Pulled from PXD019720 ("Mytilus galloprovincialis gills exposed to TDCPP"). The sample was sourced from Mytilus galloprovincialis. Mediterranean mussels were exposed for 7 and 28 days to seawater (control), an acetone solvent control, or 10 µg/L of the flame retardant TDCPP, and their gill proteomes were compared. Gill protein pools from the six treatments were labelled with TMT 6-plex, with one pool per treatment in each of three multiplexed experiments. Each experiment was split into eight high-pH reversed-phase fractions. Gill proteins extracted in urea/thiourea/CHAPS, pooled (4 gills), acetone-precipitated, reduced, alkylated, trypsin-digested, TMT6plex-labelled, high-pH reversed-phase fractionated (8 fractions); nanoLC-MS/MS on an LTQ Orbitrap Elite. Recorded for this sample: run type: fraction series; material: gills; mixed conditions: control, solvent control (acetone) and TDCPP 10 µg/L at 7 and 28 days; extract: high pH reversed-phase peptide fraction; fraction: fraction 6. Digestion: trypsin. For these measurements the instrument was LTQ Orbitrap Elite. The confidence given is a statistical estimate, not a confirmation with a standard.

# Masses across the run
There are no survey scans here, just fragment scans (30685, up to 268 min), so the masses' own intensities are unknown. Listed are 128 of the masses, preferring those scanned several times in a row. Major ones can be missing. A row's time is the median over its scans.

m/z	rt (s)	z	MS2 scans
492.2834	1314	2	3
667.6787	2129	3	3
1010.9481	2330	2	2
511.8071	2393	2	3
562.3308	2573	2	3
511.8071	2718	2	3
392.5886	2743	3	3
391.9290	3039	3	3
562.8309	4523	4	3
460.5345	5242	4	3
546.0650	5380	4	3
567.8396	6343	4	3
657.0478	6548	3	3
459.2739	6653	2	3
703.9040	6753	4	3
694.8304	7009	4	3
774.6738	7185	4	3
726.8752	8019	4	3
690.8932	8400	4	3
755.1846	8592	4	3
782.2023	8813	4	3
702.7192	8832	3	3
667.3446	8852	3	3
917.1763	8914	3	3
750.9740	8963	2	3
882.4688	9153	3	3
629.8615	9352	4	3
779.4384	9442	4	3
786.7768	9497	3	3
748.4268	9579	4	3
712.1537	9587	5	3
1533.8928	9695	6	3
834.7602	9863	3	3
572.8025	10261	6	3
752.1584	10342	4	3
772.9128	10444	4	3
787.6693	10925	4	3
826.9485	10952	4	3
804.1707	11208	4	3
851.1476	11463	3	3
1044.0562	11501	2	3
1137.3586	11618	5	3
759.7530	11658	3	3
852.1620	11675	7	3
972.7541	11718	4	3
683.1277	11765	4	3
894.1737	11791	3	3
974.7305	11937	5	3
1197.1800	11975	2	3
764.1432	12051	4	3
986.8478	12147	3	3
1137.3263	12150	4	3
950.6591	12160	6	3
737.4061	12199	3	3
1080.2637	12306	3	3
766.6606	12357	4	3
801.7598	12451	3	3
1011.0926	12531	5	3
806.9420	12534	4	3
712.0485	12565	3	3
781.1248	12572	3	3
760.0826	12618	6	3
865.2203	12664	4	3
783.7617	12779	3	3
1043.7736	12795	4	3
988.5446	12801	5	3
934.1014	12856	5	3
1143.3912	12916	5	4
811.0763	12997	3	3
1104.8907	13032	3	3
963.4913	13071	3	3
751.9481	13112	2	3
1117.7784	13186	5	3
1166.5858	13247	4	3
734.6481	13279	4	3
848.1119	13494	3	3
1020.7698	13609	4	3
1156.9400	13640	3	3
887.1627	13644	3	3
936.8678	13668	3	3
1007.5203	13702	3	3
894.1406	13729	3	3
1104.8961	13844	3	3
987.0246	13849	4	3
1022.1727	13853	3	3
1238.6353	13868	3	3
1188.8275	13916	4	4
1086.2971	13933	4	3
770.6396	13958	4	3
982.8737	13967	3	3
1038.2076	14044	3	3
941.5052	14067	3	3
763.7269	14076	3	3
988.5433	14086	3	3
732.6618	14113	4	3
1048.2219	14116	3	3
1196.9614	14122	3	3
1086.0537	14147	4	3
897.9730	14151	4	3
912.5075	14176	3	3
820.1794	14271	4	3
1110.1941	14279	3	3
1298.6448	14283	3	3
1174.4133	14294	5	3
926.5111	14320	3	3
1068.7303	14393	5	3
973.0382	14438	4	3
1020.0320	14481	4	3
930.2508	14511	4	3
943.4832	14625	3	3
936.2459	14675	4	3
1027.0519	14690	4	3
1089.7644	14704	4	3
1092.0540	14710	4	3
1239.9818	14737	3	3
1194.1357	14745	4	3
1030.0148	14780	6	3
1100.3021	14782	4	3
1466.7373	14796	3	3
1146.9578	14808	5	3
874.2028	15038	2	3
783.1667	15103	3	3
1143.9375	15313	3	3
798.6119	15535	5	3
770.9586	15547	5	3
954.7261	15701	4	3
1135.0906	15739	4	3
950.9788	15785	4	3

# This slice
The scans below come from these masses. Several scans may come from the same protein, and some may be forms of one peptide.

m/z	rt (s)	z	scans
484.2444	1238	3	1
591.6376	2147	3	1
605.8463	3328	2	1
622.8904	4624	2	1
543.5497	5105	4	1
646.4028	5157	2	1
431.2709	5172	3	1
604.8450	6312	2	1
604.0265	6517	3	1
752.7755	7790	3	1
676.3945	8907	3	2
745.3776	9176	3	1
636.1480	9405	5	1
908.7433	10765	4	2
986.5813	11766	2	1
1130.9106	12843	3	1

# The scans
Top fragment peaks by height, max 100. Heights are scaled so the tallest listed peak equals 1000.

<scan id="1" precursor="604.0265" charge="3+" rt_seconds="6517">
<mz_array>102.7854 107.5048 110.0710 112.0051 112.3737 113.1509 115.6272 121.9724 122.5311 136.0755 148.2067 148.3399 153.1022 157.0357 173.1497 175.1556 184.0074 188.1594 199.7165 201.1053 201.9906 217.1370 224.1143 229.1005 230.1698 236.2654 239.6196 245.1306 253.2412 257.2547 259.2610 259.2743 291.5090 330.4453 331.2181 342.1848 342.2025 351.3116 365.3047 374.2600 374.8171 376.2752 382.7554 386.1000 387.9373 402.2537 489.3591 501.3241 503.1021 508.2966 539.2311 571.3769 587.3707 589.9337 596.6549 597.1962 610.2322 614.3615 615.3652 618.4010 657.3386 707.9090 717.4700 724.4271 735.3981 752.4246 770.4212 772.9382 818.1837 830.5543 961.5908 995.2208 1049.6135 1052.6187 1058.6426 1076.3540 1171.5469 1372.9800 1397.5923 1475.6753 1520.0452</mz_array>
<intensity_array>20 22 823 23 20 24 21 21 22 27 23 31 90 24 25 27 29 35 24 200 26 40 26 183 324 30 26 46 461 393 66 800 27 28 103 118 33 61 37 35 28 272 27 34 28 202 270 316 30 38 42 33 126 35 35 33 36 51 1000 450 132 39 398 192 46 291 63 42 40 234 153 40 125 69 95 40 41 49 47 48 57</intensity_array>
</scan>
Rank 1: (tmt)-TAVNHPMLVELK(tmt), 0.99
Peak identities: imm. H at 110.0710 | int PM-CO at 201.1053 | int ML-CO at 217.1370 | int PM at 229.1005 | cleaved tag at 230.1698 | int ML at 245.1306 | b1 at 331.2181 | int PML at 342.1848 | int LVE at 342.2025 | a2 at 374.2600 | y1 at 376.2752 | b2 at 402.2537 | y2 at 489.3591 | b3 at 501.3241 | a4 at 587.3707 | b4 at 615.3652 | y3 at 618.4010 | y4 at 717.4700 | a5 at 724.4271 | b5-NH3 at 735.3981 | b5 at 752.4246 | y5 at 830.5543 | y6 at 961.5908 | y7 at 1058.6426

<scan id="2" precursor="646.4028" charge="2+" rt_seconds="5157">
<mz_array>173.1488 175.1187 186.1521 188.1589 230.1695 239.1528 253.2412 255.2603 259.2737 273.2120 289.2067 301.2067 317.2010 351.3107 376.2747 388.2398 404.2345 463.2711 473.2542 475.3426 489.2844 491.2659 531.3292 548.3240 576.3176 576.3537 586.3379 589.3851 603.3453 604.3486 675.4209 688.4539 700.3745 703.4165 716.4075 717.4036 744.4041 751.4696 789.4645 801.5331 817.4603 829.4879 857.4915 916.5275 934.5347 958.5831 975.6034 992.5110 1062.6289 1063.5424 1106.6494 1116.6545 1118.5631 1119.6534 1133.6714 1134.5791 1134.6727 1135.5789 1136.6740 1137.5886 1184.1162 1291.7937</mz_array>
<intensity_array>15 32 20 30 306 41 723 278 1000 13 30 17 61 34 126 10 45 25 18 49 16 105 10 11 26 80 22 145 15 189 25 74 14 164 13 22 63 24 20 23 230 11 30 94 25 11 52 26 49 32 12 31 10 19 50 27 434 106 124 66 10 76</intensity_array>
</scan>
Rank 1: (tmt)-SSSLVNVK(tmt), 0.99
Peak identities: cleaved tag at 230.1695 | a1 at 289.2067 | b1 at 317.2010 | y1 at 376.2747 | b2 at 404.2345 | a3 at 463.2711 | b3-H2O at 473.2542 | y2 at 475.3426 | b3 at 491.2659 | a4 at 576.3537 | b4-H2O at 586.3379 | y3 at 589.3851 | b4 at 604.3486 | a5 at 675.4209 | y4 at 688.4539 | b5 at 703.4165 | a6 at 789.4645 | y5 at 801.5331 | b6 at 817.4603 | b7 at 916.5275 | y7-NH3 at 958.5831 | y7 at 975.6034 | p at 1291.7937
Apparently also in the isolation window: (tmt)-ASTSPALFNR, charge 2, m/z 646.86; its peaks: y1 at 175.1187 | b2 at 388.2398 | b3 at 489.2844 | b4 at 576.3176 | y6 at 717.4036 | b6 at 744.4041 | b7 at 857.4915 | y9 at 992.5110

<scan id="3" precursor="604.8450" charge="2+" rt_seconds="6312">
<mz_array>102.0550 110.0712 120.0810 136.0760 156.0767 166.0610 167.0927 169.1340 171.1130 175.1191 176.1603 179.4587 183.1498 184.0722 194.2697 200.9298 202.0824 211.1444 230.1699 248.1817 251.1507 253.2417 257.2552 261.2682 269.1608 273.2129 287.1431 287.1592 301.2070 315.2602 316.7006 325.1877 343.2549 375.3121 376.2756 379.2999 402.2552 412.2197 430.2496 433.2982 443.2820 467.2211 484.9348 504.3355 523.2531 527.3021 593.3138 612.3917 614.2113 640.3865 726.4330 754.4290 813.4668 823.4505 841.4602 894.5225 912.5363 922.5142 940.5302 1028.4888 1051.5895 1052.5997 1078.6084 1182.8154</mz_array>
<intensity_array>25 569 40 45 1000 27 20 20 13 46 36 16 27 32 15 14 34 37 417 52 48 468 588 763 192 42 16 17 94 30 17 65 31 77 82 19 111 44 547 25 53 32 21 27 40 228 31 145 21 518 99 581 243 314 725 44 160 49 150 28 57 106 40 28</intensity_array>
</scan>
Rank 1: (tmt)-AEPLNSVLH, 0.99
Peak identities: imm. E at 102.0550 | imm. H at 110.0712 | y1 at 156.0767 | int PL-CO at 183.1498 | int NS-H2O at 184.0722 | int NS at 202.0824 | int PL at 211.1444 | cleaved tag at 230.1699 | y2-H2O at 251.1507 | y2 at 269.1608 | a1 at 273.2129 | b1 at 301.2070 | int PLN at 325.1877 | a2 at 402.2552 | int PLNS at 412.2197 | b2 at 430.2496 | b3 at 527.3021 | a4 at 612.3917 | b4 at 640.3865 | a5 at 726.4330 | b5 at 754.4290 | a6 at 813.4668 | b6-H2O at 823.4505 | b6 at 841.4602 | a7 at 912.5363 | b7-H2O at 922.5142 | b7 at 940.5302

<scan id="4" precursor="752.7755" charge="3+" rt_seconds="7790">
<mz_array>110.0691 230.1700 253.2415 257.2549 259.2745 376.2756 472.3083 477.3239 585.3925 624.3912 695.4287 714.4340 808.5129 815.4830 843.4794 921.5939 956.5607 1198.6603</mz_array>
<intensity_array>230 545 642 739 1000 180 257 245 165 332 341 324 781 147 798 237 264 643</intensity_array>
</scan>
Rank 1: K(tmt)NIEELQNHILAFTK(tmt), 0.95
Peak identities: imm. H at 110.0691 | cleaved tag at 230.1700 | y1 at 376.2756 | b2 at 472.3083 | y2 at 477.3239 | b3 at 585.3925 | y3 at 624.3912 | y4 at 695.4287 | b4 at 714.4340 | y5 at 808.5129 | a5 at 815.4830 | b5 at 843.4794 | y6 at 921.5939 | b6 at 956.5607 | b8 at 1198.6603

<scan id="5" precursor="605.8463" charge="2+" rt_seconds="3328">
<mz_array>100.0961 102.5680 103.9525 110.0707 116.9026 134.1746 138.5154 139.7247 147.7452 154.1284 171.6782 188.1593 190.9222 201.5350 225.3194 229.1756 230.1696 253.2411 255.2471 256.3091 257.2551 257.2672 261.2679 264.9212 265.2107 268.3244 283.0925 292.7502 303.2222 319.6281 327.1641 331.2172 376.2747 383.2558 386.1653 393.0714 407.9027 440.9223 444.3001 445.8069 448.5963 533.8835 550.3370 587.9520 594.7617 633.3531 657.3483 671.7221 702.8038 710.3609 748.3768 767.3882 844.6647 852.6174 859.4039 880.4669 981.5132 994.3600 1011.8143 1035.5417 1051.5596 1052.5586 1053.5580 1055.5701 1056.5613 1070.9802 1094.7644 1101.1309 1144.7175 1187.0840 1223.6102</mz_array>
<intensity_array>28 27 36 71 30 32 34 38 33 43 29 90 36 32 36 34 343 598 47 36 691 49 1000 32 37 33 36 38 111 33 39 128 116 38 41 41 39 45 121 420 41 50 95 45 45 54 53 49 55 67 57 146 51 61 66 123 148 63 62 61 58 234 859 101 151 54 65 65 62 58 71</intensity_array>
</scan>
Rank 1: (tmt)-TLGC(cam)SSK(tmt), 0.90
Peak identities: cleaved tag at 230.1696 | a1 at 303.2222 | b1 at 331.2172 | y1 at 376.2747 | b2 at 444.3001 | y3 at 550.3370 | y4 at 710.3609 | b5 at 748.3768 | y5 at 767.3882 | y6 at 880.4669

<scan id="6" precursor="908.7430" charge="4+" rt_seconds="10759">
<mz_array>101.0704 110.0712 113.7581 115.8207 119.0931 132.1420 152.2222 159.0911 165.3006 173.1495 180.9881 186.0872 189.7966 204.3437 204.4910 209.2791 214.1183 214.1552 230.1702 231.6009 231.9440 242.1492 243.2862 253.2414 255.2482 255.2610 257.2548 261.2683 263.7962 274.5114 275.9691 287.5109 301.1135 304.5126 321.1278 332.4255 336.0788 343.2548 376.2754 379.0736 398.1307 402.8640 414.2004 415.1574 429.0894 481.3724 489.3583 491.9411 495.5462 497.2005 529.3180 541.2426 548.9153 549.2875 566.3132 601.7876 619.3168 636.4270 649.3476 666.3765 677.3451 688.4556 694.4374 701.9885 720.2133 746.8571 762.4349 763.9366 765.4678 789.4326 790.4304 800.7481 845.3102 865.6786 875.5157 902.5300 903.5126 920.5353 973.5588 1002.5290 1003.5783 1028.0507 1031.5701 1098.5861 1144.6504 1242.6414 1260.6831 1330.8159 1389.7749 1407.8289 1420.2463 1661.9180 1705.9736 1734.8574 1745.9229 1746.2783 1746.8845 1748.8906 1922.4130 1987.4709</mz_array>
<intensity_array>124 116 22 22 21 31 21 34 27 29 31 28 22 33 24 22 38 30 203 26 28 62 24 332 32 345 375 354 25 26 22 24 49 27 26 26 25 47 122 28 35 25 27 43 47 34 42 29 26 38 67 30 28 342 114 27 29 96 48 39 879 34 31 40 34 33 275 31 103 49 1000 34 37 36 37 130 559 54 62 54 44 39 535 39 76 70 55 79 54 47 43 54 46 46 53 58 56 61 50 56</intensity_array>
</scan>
Rank 1: (tmt)-FGDQILQINGQNVAGWN(deam)TDK(tmt)AHEFLK(tmt), 0.50; (tmt)-FGDQILQIN(deam)GQNVAGWNTDK(tmt)AHEFLK(tmt), 0.25; (tmt)-FGDQILQINGQN(deam)VAGWNTDK(tmt)AHEFLK(tmt), 0.05; none of these, 0.20
Peak identities for the leading candidate: imm. Q at 101.0704 | imm. H at 110.0712 | imm. W at 159.0911 | int GQ at 186.0872 | int NV at 214.1183 | int QI-CO at 214.1552 | cleaved tag at 230.1702 | int QI at 242.1492 | int GDQ at 301.1135 | y1 at 376.2754 | int GDQI at 414.2004 | y2 at 489.3583 | b3 at 549.2875 | y3 at 636.4270 | a4 at 649.3476 | b4 at 677.3451 | a5 at 762.4349 | y4 at 765.4678 | b5 at 790.4304 | a6 at 875.5157 | y5 at 902.5300 | b6 at 903.5126 | y6 at 973.5588 | a7 at 1003.5783 | b7 at 1031.5701 | b8 at 1144.6504 | y7 at 1330.8159 | y10 at 1661.9180

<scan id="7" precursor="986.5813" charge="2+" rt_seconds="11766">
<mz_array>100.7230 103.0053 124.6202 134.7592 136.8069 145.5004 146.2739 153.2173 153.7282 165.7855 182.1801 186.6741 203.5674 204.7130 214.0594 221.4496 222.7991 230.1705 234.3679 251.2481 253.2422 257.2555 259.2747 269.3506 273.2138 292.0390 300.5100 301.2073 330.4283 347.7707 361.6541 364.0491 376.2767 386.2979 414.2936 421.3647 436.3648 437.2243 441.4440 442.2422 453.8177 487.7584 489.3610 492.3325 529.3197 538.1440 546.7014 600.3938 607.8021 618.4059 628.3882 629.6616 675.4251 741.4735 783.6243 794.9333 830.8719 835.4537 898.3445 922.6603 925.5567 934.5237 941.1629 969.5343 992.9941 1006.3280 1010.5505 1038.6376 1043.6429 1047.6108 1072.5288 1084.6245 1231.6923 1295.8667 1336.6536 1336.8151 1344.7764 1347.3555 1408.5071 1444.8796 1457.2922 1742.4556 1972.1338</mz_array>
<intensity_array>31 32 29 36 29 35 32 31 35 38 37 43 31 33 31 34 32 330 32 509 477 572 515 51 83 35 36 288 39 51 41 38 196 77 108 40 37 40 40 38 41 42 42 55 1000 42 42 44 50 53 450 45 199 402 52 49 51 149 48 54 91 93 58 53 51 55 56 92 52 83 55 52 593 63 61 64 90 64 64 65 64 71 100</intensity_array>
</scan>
Rank 1: (tmt)-ALDVLPSLVC(cam)GELK(tmt), 0.99
Peak identities: cleaved tag at 230.1705 | a1 at 273.2138 | b1 at 301.2073 | y1 at 376.2767 | a2 at 386.2979 | b2 at 414.2936 | y2 at 489.3610 | b3 at 529.3197 | y3-H2O at 600.3938 | y3 at 618.4059 | b4 at 628.3882 | y4 at 675.4251 | b5 at 741.4735 | y5 at 835.4537 | b7 at 925.5567 | y6 at 934.5237 | b8 at 1038.6376 | y7 at 1047.6108 | y9 at 1231.6923 | y10 at 1344.7764

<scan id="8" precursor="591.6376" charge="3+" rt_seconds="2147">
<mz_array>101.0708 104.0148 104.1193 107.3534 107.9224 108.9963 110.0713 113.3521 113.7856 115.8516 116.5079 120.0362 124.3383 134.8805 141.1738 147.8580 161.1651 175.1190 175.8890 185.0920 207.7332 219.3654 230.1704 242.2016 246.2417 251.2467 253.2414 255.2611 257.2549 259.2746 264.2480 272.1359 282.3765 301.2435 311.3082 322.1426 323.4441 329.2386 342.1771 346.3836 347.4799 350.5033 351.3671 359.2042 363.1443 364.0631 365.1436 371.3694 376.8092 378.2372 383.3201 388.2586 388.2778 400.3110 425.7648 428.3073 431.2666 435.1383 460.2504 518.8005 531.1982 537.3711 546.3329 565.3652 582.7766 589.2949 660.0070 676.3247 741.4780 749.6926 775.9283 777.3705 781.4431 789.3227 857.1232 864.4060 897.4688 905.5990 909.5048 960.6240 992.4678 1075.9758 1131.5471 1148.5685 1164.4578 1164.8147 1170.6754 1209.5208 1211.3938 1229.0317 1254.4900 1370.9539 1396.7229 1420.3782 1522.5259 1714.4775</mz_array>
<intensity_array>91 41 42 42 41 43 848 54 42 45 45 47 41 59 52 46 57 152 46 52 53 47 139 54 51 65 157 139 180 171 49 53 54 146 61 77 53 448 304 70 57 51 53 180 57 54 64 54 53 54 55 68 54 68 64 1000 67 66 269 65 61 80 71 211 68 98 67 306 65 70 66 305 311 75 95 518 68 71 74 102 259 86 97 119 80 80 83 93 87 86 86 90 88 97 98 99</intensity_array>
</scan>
Rank 1: (tmt)-VVHTDQSTSETPSR, 0.99
Peak identities: imm. Q at 101.0708 | imm. H at 110.0713 | y1 at 175.1190 | int PS at 185.0920 | cleaved tag at 230.1704 | a1 at 301.2435 | b1 at 329.2386 | y3-NH3 at 342.1771 | y3 at 359.2042 | a2 at 400.3110 | b2 at 428.3073 | y4 at 460.2504 | a3 at 537.3711 | b3 at 565.3652 | y5 at 589.2949 | y6 at 676.3247 | y7 at 777.3705 | b5 at 781.4431 | y8 at 864.4060 | b6 at 909.5048 | y9 at 992.4678

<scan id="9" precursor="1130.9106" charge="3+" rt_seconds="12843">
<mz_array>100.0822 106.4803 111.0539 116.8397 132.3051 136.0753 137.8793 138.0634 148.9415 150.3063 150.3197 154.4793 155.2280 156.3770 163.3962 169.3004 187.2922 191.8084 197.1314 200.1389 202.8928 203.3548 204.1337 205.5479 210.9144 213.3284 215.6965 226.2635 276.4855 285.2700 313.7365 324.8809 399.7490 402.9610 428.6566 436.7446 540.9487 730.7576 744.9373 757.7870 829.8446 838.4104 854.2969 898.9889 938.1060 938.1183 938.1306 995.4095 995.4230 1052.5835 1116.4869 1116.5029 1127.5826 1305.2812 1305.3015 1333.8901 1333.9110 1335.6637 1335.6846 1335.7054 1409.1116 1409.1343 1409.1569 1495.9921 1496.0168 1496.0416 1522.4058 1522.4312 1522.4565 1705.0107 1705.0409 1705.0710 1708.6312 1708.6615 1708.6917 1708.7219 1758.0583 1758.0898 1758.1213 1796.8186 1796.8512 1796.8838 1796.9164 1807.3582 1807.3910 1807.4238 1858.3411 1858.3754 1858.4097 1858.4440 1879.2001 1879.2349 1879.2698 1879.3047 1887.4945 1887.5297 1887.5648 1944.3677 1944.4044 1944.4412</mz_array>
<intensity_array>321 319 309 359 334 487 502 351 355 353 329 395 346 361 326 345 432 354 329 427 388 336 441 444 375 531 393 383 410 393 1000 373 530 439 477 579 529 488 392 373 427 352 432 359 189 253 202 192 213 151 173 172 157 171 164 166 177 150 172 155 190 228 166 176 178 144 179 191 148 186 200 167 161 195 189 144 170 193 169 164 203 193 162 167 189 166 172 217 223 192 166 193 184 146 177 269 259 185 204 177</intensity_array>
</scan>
Rank 1: unidentified

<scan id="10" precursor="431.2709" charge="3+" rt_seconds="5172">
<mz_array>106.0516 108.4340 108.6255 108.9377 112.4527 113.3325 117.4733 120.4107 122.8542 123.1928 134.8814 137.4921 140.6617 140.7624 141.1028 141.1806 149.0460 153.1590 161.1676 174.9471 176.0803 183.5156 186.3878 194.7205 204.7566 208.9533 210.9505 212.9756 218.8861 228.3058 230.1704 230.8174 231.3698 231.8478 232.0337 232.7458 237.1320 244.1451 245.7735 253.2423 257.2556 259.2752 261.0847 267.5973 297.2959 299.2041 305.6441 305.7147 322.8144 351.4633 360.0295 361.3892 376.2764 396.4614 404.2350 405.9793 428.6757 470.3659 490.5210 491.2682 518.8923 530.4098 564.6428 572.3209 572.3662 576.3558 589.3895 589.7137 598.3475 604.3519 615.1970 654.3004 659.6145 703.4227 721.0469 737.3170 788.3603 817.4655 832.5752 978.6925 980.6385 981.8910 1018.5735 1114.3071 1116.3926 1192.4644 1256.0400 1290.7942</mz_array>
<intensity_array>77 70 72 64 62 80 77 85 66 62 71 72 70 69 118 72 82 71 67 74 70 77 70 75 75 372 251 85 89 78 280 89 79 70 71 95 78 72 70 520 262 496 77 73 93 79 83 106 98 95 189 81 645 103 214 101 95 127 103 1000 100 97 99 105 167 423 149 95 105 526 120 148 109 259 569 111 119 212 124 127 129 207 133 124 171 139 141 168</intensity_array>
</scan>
Same neutral mass as scan 2, in a different charge state and at about the same time. Shared peaks include that scan's b2, b3, b4, b5, b6, y1 and y3.
Rank 1: (tmt)-SSSLVNVK(tmt), 0.98
Peak identities: cleaved tag at 230.1704 | y1 at 376.2764 | b2 at 404.2350 | b3 at 491.2682 | y3-NH3 at 572.3662 | a4 at 576.3558 | y3 at 589.3895 | b4 at 604.3519 | b5 at 703.4227 | b6 at 817.4655

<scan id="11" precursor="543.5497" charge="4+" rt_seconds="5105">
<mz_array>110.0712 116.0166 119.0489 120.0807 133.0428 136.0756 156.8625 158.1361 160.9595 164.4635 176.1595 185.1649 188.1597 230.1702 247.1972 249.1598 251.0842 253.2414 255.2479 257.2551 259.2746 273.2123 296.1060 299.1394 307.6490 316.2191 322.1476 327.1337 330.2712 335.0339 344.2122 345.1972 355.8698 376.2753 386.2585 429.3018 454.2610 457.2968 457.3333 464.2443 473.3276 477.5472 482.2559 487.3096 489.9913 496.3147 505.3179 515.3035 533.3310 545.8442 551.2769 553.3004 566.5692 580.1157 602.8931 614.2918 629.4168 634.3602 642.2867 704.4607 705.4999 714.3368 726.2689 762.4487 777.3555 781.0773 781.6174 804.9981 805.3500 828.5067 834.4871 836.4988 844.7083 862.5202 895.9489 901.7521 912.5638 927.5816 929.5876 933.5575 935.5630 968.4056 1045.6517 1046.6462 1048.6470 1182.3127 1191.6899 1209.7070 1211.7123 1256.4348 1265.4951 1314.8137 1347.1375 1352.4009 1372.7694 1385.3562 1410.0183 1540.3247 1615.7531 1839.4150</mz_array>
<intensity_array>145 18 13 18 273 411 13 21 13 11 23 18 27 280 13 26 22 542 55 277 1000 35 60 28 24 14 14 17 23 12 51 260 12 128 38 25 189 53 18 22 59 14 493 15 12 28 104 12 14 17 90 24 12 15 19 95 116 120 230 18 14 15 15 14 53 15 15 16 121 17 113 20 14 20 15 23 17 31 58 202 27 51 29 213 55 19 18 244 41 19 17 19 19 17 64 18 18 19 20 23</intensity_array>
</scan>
Rank 1: (tmt)-DHC(cam)YYLVK(tmt)EEK(tmt), 0.99
Peak identities: imm. H at 110.0712 | imm. C(cam) at 133.0428 | imm. Y at 136.0756 | cleaved tag at 230.1702 | b1 at 345.1972 | y1 at 376.2753 | a2 at 454.2610 | b2-H2O at 464.2443 | b2 at 482.2559 | y2-H2O at 487.3096 | y4²⁺ at 496.3147 | y2 at 505.3179 | y5²⁺ at 545.8442 | a3 at 614.2918 | y3 at 634.3602 | b3 at 642.2867 | a4 at 777.3555 | b4 at 805.3500 | b5 at 968.4056

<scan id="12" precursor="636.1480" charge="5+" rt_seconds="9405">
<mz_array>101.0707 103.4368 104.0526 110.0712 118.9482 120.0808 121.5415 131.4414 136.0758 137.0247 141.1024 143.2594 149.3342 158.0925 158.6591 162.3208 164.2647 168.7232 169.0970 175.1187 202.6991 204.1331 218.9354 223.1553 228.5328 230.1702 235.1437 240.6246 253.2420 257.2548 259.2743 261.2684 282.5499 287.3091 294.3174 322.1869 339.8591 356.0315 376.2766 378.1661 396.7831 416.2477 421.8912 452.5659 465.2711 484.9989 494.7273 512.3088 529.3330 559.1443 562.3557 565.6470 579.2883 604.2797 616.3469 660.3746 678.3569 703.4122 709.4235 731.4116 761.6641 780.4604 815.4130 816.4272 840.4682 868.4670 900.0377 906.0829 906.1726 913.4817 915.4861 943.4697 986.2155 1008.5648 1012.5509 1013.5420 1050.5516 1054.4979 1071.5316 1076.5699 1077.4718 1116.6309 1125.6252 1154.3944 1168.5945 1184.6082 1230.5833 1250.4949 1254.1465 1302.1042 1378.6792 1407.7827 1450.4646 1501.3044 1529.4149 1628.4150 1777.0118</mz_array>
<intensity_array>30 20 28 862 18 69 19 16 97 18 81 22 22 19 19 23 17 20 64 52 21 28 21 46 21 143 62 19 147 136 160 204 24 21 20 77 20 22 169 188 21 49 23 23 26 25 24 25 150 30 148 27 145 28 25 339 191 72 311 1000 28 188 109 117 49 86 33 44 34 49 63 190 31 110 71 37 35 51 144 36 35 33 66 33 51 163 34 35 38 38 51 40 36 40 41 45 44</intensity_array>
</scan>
Rank 1: (tmt)-WIMAHLPAEEK(tmt)EVIQQHVQEFR, 0.99
Peak identities: imm. Q at 101.0707 | imm. M at 104.0526 | imm. H at 110.0712 | imm. F at 120.0808 | int PA-CO at 141.1024 | y1-NH3 at 158.0925 | int PA at 169.0970 | y1 at 175.1187 | cleaved tag at 230.1702 | y2 at 322.1869 | b1 at 416.2477 | b2 at 529.3330 | y4 at 579.2883 | int EEK(tmt) at 616.3469 | b3 at 660.3746 | y5 at 678.3569 | a4 at 703.4122 | b4 at 731.4116 | y6 at 815.4130 | a5 at 840.4682 | b5 at 868.4670 | int PAEEK(tmt)E at 913.4817 | y7 at 943.4697 | y8-NH3 at 1054.4979 | y8 at 1071.5316 | y9 at 1184.6082

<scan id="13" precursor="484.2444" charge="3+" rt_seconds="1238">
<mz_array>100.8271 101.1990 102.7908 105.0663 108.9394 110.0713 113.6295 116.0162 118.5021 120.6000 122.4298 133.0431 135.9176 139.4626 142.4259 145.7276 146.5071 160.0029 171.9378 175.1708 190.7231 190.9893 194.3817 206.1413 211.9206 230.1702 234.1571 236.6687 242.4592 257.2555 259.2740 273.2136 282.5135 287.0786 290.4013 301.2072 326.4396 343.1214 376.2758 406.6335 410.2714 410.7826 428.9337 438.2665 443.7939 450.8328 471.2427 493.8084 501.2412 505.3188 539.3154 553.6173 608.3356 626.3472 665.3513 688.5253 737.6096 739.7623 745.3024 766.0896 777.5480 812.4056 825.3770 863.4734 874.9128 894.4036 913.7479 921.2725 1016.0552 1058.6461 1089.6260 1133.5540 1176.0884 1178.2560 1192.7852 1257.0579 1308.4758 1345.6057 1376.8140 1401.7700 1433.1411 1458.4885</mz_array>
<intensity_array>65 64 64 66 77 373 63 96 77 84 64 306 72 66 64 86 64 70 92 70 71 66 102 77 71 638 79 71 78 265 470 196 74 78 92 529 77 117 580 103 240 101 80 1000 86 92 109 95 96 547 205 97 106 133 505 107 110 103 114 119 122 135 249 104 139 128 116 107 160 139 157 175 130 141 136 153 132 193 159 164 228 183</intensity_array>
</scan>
Rank 1: (tmt)-AHTSC(cam)C(cam)EK(tmt), 0.99
Peak identities: imm. H at 110.0713 | imm. C(cam) at 133.0431 | cleaved tag at 230.1702 | a1 at 273.2136 | b1 at 301.2072 | y1 at 376.2758 | a2 at 410.2714 | b2 at 438.2665 | y2 at 505.3188 | b3 at 539.3154 | b4-H2O at 608.3356 | b4 at 626.3472 | y3 at 665.3513 | y4 at 825.3770 | y5-H2O at 894.4036

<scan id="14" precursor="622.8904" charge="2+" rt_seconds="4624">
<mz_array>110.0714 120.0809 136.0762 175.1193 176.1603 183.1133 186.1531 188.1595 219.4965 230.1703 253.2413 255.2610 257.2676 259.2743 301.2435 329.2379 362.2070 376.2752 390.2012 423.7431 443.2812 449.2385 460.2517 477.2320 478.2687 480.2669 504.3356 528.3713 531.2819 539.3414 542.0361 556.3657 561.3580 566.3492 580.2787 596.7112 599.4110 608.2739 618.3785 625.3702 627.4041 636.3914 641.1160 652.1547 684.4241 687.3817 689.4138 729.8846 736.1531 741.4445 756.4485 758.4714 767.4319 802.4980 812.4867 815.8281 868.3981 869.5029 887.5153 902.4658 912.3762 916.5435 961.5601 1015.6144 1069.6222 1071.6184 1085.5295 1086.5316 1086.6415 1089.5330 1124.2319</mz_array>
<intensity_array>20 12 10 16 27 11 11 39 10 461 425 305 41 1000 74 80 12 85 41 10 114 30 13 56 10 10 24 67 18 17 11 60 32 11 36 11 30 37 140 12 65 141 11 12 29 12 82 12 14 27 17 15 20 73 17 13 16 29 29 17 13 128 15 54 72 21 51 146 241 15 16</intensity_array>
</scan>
Rank 1: unknown

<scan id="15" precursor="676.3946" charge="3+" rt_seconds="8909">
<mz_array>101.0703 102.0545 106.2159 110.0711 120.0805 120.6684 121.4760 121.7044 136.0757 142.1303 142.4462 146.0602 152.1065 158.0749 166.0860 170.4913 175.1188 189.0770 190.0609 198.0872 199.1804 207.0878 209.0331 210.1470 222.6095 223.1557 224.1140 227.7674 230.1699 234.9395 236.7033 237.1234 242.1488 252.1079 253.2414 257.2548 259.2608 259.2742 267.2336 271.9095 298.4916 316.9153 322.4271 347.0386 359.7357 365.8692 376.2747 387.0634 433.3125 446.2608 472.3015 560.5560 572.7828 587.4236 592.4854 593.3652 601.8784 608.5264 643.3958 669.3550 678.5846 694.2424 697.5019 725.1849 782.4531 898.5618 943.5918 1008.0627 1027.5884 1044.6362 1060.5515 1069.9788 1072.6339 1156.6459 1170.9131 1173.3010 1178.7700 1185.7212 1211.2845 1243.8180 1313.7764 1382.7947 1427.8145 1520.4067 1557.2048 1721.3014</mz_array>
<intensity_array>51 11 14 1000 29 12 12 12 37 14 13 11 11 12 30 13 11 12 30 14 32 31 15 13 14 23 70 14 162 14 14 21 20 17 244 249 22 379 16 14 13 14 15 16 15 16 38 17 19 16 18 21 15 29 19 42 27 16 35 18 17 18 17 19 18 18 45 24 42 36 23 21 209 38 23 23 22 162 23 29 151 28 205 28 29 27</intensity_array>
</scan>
Rank 1: (tmt)-K(tmt)NIEELQNHILAF, 0.99
Peak identities: imm. Q at 101.0703 | imm. E at 102.0545 | imm. H at 110.0711 | imm. F at 120.0805 | y1 at 166.0860 | int NH-CO at 224.1140 | cleaved tag at 230.1699 | y2 at 237.1234 | int LQ at 242.1488 | int NH at 252.1079 | b4²⁺ at 472.3015 | b1 at 587.4236 | b6²⁺ at 593.3652 | b4 at 943.5918 | a5 at 1044.6362 | b5 at 1072.6339 | b6 at 1185.7212 | b7 at 1313.7764 | b8 at 1427.8145

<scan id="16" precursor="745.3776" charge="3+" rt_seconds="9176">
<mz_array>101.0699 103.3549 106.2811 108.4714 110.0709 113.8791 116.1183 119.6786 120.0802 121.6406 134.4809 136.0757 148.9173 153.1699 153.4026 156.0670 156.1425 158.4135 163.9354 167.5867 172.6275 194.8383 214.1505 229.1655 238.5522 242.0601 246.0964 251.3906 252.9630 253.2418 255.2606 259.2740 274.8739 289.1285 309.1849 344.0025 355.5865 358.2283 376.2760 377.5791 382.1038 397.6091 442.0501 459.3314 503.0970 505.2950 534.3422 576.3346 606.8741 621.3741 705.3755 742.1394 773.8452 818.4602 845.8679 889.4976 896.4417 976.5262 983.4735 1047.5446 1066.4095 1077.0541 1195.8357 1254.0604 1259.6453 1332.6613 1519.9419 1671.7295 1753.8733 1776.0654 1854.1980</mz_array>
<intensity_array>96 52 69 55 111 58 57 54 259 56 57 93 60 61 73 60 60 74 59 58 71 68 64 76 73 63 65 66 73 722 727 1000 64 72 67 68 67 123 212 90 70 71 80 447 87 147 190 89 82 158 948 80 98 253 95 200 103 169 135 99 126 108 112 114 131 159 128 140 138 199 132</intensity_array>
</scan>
Rank 1: (tmt)-QFAELASQFSDC(cam)SSAK(tmt), 0.99
Peak identities: imm. Q at 101.0699 | imm. F at 120.0802 | b1 at 358.2283 | y1 at 376.2760 | b2 at 505.2950 | y3 at 534.3422 | b3 at 576.3346 | y4 at 621.3741 | b4 at 705.3755 | b5 at 818.4602 | b6 at 889.4976 | y6 at 896.4417 | b7 at 976.5262 | y7 at 983.4735

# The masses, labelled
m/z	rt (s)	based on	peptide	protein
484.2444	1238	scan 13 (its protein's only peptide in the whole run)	(tmt)-AHTSC(cam)C(cam)EK(tmt)	Fibrinogen C-terminal domain-containing protein (A0A8B6HQ85) (rests on one peptide)
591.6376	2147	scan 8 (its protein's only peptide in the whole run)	(tmt)-VVHTDQSTSETPSR	MADS-box transcription enhancer factor 2A (A0A8B6FEN9) (rests on one peptide)
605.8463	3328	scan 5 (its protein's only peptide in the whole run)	(tmt)-TLGC(cam)SSK(tmt)	Uncharacterized protein (A0A8B6DFE7) (rests on one peptide)
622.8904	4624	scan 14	not assigned	-
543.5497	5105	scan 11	(tmt)-DHC(cam)YYLVK(tmt)EEK(tmt)	C-type lectin domain-containing protein (A0A8B6HL76)
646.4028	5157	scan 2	(tmt)-SSSLVNVK(tmt)	C-type lectin domain-containing protein (A0A8B6HL76)
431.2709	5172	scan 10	(tmt)-SSSLVNVK(tmt)	C-type lectin domain-containing protein (A0A8B6HL76)
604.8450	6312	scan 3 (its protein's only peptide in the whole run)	(tmt)-AEPLNSVLH	LSM8 (rests on one peptide)
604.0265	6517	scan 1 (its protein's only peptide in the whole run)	(tmt)-TAVNHPMLVELK(tmt)	LSM4 (rests on one peptide)
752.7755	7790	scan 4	K(tmt)NIEELQNHILAFTK(tmt)	C-type lectin domain-containing protein (A0A8B6HL76)
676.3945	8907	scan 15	(tmt)-K(tmt)NIEELQNHILAF	C-type lectin domain-containing protein (A0A8B6HL76)
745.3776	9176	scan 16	(tmt)-QFAELASQFSDC(cam)SSAK(tmt)	Peptidyl-prolyl cis-trans isomerase (A0A8B6C609)
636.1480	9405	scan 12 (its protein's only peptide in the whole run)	(tmt)-WIMAHLPAEEK(tmt)EVIQQHVQEFR	Catenin alpha-like (A0A3L5TRQ9) (rests on one peptide)
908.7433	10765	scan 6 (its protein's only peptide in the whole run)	(tmt)-FGDQILQINGQNVAGWN(deam)TDK(tmt)AHEFLK(tmt) (uncertain)	Syntenin-1 (A0A8B6GFB3) (rests on one peptide)
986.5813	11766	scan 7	(tmt)-ALDVLPSLVC(cam)GELK(tmt)	T-complex protein 1 subunit theta (A0A8B6CDY5)
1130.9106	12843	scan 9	not assigned	-

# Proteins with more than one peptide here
- Scans 2, 4, 10, 11 and 15: 4 peptides of C-type lectin domain-containing protein (MGAL_10B070121, A0A8B6HL76). These scans cover residues 16-30, 59-69 and 82-89 of its 265 residues.